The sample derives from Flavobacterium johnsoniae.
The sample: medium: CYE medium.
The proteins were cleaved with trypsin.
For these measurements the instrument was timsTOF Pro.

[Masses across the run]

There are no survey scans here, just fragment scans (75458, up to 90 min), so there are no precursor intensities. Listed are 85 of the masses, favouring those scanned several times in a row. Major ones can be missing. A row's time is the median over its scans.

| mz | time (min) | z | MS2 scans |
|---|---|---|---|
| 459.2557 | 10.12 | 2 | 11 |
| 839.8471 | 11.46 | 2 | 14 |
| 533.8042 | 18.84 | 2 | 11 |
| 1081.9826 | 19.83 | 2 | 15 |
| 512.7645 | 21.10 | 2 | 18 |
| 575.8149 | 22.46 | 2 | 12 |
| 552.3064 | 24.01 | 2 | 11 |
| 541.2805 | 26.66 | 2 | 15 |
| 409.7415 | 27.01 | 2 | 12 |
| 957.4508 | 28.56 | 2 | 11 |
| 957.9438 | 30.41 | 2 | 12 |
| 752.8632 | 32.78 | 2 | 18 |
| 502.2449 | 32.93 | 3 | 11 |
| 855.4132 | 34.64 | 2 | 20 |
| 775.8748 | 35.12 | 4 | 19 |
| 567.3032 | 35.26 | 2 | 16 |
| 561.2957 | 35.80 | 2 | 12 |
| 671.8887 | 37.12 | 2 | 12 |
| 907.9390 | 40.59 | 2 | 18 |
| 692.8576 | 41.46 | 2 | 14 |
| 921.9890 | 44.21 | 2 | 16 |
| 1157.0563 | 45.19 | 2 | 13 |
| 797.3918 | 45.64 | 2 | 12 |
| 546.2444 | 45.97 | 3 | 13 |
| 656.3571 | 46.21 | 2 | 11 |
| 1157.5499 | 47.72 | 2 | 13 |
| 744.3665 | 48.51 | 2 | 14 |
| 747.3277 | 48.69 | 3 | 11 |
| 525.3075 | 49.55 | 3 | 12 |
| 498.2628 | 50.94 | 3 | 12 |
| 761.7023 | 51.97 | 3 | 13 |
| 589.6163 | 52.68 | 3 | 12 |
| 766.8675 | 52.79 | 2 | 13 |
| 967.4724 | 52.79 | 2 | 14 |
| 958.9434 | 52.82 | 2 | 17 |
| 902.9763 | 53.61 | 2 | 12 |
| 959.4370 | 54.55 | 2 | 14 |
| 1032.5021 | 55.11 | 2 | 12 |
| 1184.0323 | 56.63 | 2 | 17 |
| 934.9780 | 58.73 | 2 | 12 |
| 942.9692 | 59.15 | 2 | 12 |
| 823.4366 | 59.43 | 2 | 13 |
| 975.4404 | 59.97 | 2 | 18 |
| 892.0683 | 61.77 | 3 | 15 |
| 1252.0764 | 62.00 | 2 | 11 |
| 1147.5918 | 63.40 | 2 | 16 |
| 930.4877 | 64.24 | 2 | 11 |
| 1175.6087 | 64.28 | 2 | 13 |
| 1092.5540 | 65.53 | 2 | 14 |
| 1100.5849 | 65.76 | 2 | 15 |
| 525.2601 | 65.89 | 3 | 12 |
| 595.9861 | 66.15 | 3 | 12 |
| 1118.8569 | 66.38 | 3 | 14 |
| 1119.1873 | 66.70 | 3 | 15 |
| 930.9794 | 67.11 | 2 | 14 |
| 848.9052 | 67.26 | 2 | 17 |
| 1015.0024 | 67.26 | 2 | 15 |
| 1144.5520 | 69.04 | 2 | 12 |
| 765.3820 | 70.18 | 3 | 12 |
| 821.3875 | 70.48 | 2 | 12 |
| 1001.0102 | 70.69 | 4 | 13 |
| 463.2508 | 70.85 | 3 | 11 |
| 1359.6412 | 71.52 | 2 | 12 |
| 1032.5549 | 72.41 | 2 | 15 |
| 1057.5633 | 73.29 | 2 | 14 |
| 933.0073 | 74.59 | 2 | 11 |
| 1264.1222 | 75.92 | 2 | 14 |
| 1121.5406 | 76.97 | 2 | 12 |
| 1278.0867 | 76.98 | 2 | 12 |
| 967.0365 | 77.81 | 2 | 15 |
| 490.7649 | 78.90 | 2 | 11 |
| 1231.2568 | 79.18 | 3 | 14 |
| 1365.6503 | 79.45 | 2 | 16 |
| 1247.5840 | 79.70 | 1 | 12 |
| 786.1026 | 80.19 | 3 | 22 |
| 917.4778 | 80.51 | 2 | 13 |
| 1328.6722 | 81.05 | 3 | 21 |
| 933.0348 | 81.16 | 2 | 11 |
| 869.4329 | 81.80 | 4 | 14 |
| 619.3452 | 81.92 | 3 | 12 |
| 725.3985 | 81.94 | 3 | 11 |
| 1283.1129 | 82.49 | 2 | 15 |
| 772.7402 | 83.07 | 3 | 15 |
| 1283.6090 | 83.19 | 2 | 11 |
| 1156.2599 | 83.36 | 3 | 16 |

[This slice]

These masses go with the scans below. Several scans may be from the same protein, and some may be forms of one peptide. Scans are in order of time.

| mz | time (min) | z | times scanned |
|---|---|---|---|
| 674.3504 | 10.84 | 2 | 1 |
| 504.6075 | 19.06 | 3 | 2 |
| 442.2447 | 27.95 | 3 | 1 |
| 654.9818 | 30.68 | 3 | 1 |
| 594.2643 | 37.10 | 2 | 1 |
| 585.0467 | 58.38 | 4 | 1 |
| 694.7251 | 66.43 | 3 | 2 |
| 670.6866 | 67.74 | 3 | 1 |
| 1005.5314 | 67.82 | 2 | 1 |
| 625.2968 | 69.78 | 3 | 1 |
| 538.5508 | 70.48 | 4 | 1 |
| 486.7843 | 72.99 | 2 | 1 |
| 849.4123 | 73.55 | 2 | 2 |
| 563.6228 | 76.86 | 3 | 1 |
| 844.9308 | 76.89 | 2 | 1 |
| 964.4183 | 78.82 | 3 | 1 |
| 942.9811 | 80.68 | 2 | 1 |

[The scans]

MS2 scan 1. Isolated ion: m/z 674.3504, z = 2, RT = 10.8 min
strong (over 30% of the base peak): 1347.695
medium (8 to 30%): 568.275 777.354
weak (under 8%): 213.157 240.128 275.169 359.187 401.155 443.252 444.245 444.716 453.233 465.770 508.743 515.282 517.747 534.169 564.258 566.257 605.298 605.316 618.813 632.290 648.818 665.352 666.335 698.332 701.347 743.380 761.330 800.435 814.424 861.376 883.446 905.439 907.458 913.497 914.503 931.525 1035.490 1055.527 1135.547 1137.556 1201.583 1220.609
Interpretation: LVTEKGDAVC[Carbamidomethyl]QK
Reliability: confident, 99%
Alternatives: none
Protein: Fjo17 (fjo17, Q8KRP1)
Assigned peaks:
213.157  b2
275.169  y2
443.252  b4
444.716  y8-NH3++
453.233  y8++
508.743  y9-H2O++
517.747  y9++
568.275  y10++
605.316  y5
665.352  precursor-H2O++
743.380  b7
777.354  y7
814.424  b8
905.439  y8
913.497  b9
914.503  b9 isotope
1055.527  b10-H2O
1135.547  y10
1201.583  b11
1347.695  precursor

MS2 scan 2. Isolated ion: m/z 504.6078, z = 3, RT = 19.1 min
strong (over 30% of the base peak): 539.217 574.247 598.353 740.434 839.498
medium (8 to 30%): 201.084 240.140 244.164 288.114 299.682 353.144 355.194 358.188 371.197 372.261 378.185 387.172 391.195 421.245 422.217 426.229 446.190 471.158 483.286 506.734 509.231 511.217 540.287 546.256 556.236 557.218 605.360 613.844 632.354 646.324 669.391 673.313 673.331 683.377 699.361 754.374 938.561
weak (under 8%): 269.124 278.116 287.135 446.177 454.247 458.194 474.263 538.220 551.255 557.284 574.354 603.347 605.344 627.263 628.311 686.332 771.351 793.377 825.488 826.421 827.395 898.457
Interpretation: QSAESAVVAAPEKPK
Reliability: confident, 99%
Alternatives: none
Protein: Fjo17 (fjo17, Q8KRP1)
Assigned peaks:
244.164  y2
269.124  b3-H2O
287.135  b3
299.682  y5++
355.194  int PEK
372.261  y3
483.286  y4-H2O
556.236  b6-H2O
557.218  b6-NH3
574.247  b6
598.353  y5
669.391  y6
673.313  b7
683.377  y14-H2O++
740.434  y7
754.374  b8-H2O
839.498  y8
938.561  y9

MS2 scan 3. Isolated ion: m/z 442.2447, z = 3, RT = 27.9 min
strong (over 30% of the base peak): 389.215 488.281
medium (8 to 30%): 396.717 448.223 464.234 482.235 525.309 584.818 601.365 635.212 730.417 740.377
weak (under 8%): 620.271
Interpretation: KTHDIEIVVDR
Reliability: confident, 99%
Alternatives: none
Protein: UvrABC system protein A (SAMN05444388_11426, A0A1M5UK94)
Assigned peaks:
389.215  y3
482.235  b4
488.281  y4
601.365  y5
730.417  y6

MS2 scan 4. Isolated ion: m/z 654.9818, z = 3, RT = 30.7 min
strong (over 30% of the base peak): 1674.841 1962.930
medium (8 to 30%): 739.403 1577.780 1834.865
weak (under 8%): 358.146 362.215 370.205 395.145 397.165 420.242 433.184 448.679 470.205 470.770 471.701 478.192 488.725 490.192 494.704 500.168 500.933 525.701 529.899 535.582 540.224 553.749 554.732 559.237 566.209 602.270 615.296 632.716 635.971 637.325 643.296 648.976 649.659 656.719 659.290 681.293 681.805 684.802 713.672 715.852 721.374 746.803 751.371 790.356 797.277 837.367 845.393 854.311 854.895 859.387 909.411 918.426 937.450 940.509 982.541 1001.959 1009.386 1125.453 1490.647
Interpretation: GAC[Carbamidomethyl]PHC[Carbamidomethyl]NGLGTVHEINVK
Reliability: confident, 99%
Alternatives: none
Protein: UvrABC system protein A (SAMN05444388_11426, A0A1M5UK94)
Assigned peaks:
370.205  y6++
566.209  int PHC[Carbamidomethyl]NG
635.971  y17+++
648.976  precursor-H2O+++
681.293  b13++
739.403  y6
797.277  b7
854.311  b8
859.387  b16++
909.411  y16-NH3++
1125.453  b11
1490.647  b14
1577.780  y14
1674.841  y15
1834.865  y16
1962.930  precursor

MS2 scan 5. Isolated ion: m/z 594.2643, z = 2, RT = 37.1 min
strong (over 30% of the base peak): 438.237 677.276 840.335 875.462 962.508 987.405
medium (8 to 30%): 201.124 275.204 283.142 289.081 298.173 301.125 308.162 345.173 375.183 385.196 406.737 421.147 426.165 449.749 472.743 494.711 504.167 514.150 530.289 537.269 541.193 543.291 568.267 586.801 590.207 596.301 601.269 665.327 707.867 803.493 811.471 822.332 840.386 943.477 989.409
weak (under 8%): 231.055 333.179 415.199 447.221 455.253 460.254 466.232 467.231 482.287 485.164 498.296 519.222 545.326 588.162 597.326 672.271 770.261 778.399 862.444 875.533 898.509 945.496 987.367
Interpretation: SLFYDDNDAK
Reliability: confident, 99%
Alternatives: none
Protein: TonB-dependent siderophore receptor (Fjoh_2284, A5FHL1)
Assigned peaks:
201.124  b2
333.179  y3
426.165  int FYD
447.221  y4
541.193  int FYDD
677.276  y6
822.332  y7-H2O
840.335  y7
987.405  y8

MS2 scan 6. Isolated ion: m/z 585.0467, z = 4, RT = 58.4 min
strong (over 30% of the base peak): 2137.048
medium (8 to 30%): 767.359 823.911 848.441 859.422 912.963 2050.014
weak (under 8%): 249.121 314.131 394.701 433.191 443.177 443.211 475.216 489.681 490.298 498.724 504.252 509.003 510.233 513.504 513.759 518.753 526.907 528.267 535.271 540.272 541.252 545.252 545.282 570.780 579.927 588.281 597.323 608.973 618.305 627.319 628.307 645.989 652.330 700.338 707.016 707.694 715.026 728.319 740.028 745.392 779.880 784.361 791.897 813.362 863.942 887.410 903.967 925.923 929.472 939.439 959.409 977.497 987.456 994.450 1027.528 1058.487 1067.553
Interpretation: SLSPEELAKEEHKDFSSYIK
Reliability: probable, 90%
Alternatives: none
Protein: UDP-glucuronate decarboxylase (Fjoh_1037, A5FL45)
Assigned peaks:
443.177  int SPEE
443.211  int EELA
504.252  y12+++
510.233  int EHKD
597.323  y5
618.305  y10-H2O++
627.319  y10++
859.422  y7
2050.014  y17
2137.048  y18

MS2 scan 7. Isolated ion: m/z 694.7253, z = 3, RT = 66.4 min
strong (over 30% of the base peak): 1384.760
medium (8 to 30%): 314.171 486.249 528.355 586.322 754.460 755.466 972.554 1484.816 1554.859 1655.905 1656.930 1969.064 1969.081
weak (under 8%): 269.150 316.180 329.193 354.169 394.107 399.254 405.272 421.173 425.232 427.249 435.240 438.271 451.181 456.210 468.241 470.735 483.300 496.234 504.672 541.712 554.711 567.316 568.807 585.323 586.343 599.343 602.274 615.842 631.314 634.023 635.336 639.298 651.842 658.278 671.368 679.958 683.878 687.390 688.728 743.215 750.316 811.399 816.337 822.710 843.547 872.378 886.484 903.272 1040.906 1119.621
Interpretation: IAELTAVPGIFDTPEKPKR
Reliability: confident, 99%
Alternatives: none
Protein: Peptidase T (pepT, A0A1M5PV13)
Assigned peaks:
314.171  b3
427.249  b4
528.355  y4
599.343  b6
615.842  y10++
683.878  y12-H2O++
688.728  precursor-H2O+++
754.460  y6
1384.760  y12
1554.859  y14
1655.905  y15
1969.081  y18

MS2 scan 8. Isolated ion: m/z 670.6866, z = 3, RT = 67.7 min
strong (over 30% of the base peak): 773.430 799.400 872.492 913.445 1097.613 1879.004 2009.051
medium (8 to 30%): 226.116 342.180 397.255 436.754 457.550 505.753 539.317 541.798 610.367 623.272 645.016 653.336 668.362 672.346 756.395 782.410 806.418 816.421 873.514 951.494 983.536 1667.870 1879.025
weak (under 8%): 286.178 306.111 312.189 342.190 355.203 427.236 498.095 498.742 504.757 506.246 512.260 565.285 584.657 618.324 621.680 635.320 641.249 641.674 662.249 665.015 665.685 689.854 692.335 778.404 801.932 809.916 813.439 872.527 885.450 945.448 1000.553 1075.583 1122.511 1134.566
Interpretation: MPLTNLENPQVYNVIHK
Reliability: confident, 99%
Alternatives: none
Protein: TonB-dependent siderophore receptor (Fjoh_2284, A5FHL1)
Assigned peaks:
226.116  int PQ
312.189  int PLT
342.180  b3
397.255  y3
436.754  y7++
539.317  int PLTNL
610.367  y5
653.336  b6-NH3
665.015  precursor-NH3+++
668.362  int PLTNLE
756.395  y6-NH3
773.430  y6
799.400  b7
872.492  y7
885.450  a8
913.445  b8
983.536  y8-NH3
1000.553  y8
1097.613  y9
1879.004  y16

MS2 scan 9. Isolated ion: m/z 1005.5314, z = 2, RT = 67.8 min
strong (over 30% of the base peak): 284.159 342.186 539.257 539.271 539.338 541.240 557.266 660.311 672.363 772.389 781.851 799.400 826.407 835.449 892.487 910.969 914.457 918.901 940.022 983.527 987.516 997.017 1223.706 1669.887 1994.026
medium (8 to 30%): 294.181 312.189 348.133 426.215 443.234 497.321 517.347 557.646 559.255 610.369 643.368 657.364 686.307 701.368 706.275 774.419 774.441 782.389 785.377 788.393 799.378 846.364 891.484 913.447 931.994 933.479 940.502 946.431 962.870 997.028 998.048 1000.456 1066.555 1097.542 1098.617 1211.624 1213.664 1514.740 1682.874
Same neutral mass as scan 8, in a different charge state and at about the same time. Recurring here: scan 8's b3, b7, b8 and y5.
Interpretation: MPLTNLENPQVYNVIHK
Reliability: confident, 99%
Alternatives: none
Protein: TonB-dependent siderophore receptor (Fjoh_2284, A5FHL1)
Assigned peaks:
342.186  b3
443.234  b4
539.271  b5-H2O
610.369  y5
701.368  int PQVYNV
799.400  b7
891.484  y15++
913.447  b8
983.527  y8-NH3
997.017  precursor-NH3++
1514.740  b13

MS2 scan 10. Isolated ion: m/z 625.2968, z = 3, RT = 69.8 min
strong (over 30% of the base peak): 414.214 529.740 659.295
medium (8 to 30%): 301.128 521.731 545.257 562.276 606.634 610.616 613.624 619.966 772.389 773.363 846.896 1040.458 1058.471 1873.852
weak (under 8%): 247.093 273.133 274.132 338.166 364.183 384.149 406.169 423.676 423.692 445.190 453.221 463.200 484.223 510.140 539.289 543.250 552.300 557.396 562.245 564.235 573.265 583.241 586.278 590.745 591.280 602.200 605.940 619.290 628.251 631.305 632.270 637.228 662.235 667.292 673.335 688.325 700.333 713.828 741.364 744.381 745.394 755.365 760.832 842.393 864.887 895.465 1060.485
Interpretation: unknown

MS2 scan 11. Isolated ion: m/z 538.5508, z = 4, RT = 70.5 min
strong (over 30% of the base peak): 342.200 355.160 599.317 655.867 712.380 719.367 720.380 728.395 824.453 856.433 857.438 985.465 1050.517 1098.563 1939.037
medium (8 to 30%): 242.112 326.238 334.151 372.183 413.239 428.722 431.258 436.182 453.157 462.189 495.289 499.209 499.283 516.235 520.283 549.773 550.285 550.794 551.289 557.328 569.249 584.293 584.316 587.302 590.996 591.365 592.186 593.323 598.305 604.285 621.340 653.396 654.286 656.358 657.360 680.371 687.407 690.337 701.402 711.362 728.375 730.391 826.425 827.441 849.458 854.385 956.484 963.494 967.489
Interpretation: LVDKGNTILVIEHNMDVIK
Reliability: confident, 99%
Alternatives: none
Protein: UvrABC system protein A (SAMN05444388_11426, A0A1M5UK94)
Assigned peaks:
342.200  int VIE
428.722  y7++
495.289  b5-H2O
598.305  b16+++
599.317  y10++
655.867  y11++
711.362  b7-NH3
719.367  y6
728.395  b7
824.453  b8-NH3
856.433  y7
985.465  y8
1098.563  y9
1939.037  y17

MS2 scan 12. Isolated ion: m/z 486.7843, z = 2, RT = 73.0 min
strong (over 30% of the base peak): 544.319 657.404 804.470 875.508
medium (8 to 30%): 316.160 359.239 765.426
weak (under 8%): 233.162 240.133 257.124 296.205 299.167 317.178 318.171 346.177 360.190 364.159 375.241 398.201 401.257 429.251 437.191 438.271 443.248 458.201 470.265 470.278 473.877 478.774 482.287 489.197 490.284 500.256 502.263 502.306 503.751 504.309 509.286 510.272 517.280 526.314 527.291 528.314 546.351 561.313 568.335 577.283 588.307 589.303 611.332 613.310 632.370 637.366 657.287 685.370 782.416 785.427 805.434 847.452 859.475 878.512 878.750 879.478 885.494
Interpretation: PAFIGQALR
Reliability: confident, 99%
Alternatives: none
Protein: UDP-glucuronate decarboxylase (Fjoh_1037, A5FL45)
Assigned peaks:
257.124  int GQA
316.160  b3
359.239  y3
429.251  b4
527.291  y5-NH3
544.319  y5
657.404  y6
685.370  b7
804.470  y7
875.508  y8

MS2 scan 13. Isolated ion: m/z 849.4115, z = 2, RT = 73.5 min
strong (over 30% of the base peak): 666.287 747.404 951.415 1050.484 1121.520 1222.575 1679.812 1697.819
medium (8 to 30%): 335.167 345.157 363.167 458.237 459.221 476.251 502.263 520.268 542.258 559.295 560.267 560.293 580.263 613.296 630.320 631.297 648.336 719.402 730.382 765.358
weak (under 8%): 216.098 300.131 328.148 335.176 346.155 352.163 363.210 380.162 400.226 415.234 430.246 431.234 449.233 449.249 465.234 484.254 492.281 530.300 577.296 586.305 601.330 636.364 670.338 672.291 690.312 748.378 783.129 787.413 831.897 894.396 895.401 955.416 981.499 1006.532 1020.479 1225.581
Interpretation: QSFITAVGEVSDAMSR
Reliability: confident, 99%
Alternatives: none
Protein: RND efflux system, outer membrane lipoprotein, NodT family (Fjoh_3226, A5FEY6)
Assigned peaks:
216.098  b2
335.167  a3
345.157  b3-H2O
363.167  b3
458.237  b4-H2O
459.221  b4-NH3
476.251  b4
559.295  b5-H2O
560.267  b5-NH3
577.296  b5
630.320  b6-H2O
648.336  b6
666.287  y6
730.382  b7-NH3
747.404  b7
765.358  y7
894.396  y8
951.415  y9
1050.484  y10
1121.520  y11
1222.575  y12
1697.819  precursor

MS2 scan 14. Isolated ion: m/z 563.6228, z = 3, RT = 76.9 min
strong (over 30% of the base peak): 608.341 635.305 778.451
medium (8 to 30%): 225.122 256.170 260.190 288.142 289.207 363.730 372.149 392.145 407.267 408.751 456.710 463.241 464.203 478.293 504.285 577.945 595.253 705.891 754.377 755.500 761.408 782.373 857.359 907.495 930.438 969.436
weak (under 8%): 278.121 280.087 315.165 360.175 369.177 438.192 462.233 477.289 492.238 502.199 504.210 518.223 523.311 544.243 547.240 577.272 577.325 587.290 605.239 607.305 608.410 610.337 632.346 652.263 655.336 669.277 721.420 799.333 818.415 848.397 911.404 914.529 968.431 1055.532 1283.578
Interpretation: DYKIDFEGISNFIK
Reliability: confident, 99%
Alternatives: none
Protein: UvrABC system protein A (SAMN05444388_11426, A0A1M5UK94)
Assigned peaks:
315.165  int ISN
392.145  int DFE
407.267  y3
462.233  int ISNF
504.285  y4-NH3
607.305  a5
608.341  y5
635.305  b5
705.891  y12++
721.420  y6
754.377  a6
761.408  y7-NH3
778.451  y7
782.373  b6
907.495  y8
911.404  b7
968.431  b8

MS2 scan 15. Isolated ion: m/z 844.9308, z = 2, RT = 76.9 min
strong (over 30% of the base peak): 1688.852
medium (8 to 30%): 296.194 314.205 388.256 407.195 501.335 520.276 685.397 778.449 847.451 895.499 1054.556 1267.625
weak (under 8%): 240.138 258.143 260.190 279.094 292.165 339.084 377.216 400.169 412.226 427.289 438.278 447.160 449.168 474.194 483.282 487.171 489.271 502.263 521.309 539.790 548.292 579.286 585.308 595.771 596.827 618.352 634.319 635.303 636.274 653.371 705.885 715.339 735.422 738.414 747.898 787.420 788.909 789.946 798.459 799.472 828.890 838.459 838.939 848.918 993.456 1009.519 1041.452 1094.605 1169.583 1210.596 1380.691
The same neutral mass as scan 14, in a different charge state and at about the same time. The peaks in common include scan 14's b5, y7 and y12++.
Interpretation: DYKIDFEGISNFIK
Reliability: confident, 99%
Alternatives: none
Protein: UvrABC system protein A (SAMN05444388_11426, A0A1M5UK94)
Assigned peaks:
279.094  b2
407.195  b3
502.263  b4-H2O
520.276  b4
521.309  y4
635.303  b5
705.885  y12++
715.339  b12++
778.449  y7
787.420  y13++
1054.556  y9
1169.583  y10
1688.852  precursor

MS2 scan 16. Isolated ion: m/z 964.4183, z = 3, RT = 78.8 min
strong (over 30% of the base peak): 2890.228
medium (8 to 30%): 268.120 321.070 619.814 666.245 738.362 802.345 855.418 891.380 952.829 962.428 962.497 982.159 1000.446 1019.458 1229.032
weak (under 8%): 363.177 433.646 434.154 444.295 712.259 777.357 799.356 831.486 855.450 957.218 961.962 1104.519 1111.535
Interpretation: C[Carbamidomethyl]C[Carbamidomethyl]LNYELDTYMDALKDFPDYDTK isolated at M+1
Reliability: possible, 60%
Alternatives: none
Protein: Fjo17 (fjo17, Q8KRP1), if the peptide is right
Assigned peaks:
321.070  b2
434.154  b3
1229.032  y20++
2890.228  precursor

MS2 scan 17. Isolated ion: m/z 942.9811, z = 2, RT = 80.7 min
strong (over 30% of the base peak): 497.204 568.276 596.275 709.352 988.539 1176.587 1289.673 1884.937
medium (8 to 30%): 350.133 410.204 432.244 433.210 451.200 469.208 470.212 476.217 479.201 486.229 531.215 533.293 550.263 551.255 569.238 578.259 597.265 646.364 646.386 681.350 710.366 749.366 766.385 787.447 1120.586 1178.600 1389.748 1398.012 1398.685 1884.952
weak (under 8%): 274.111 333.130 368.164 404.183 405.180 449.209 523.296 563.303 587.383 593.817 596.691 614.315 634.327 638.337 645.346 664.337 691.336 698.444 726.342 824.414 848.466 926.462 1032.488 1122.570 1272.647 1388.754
Interpretation: EGYFVIGMDNLITGDLK
Reliability: probable, 90%
Alternatives: none
Protein: UDP-glucuronate decarboxylase (Fjoh_1037, A5FL45)
Assigned peaks:
350.133  b3
368.164  int GYF
432.244  y4
469.208  a4
479.201  b4-H2O
497.204  b4
523.296  int YFVI
533.293  y5
568.276  a5
578.259  b5-H2O
596.275  b5
645.346  y12++
646.386  y6
691.336  b6-H2O
709.352  b6
766.385  b7
988.539  y9
1176.587  y11
1272.647  y12-NH3
1289.673  y12
1388.754  y13
1884.952  precursor

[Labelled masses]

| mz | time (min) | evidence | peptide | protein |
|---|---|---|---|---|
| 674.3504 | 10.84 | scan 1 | LVTEKGDAVC[Carbamidomethyl]QK | fjo17 |
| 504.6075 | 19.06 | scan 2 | QSAESAVVAAPEKPK | fjo17 |
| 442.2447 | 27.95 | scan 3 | KTHDIEIVVDR | UvrABC system protein A (A0A1M5UK94) |
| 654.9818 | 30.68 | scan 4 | GAC[Carbamidomethyl]PHC[Carbamidomethyl]NGLGTVHEINVK | UvrABC system protein A (A0A1M5UK94) |
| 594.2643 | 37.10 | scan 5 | SLFYDDNDAK | TonB-dependent siderophore receptor (A5FHL1) |
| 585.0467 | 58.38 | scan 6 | SLSPEELAKEEHKDFSSYIK | UDP-glucuronate decarboxylase (A5FL45) |
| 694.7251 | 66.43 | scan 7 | IAELTAVPGIFDTPEKPKR | pepT |
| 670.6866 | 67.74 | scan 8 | MPLTNLENPQVYNVIHK | TonB-dependent siderophore receptor (A5FHL1) |
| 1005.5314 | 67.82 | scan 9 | MPLTNLENPQVYNVIHK | TonB-dependent siderophore receptor (A5FHL1) |
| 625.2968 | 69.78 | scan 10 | unknown | - |
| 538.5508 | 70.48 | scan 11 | LVDKGNTILVIEHNMDVIK | UvrABC system protein A (A0A1M5UK94) |
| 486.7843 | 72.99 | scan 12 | PAFIGQALR | UDP-glucuronate decarboxylase (A5FL45) |
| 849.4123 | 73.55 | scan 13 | QSFITAVGEVSDAMSR | RND efflux system, outer membrane lipoprotein, NodT family (A5FEY6) |
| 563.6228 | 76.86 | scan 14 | DYKIDFEGISNFIK | UvrABC system protein A (A0A1M5UK94) |
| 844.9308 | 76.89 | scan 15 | DYKIDFEGISNFIK | UvrABC system protein A (A0A1M5UK94) |
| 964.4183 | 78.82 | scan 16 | C[Carbamidomethyl]C[Carbamidomethyl]LNYELDTYMDALKDFPDYDTK isolated at M+1 (uncertain) | fjo17, if the peptide is right |
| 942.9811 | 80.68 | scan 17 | EGYFVIGMDNLITGDLK | UDP-glucuronate decarboxylase (A5FL45) |

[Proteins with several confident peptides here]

- Scans 1 and 2: 2 peptides of Fjo17 (fjo17, Q8KRP1). These scans cover residues 241-252 and 337-351 of its 417 residues. Scan 16 may belong here too.
- Scans 3, 4, 11, 14 and 15: 4 peptides of UvrABC system protein A (SAMN05444388_11426, A0A1M5UK94). These scans cover residues 200-210, 279-296, 372-385 and 880-898 of its 943 residues.
- Scans 5, 8 and 9: 2 peptides of TonB-dependent siderophore receptor (Fjoh_2284, A5FHL1). These scans cover residues 135-151 and 356-365 of its 767 residues.
- Scans 6, 12 and 17: 3 peptides of UDP-glucuronate decarboxylase (Fjoh_1037, A5FL45). These scans cover residues 24-40, 190-198 and 308-327 of its 327 residues.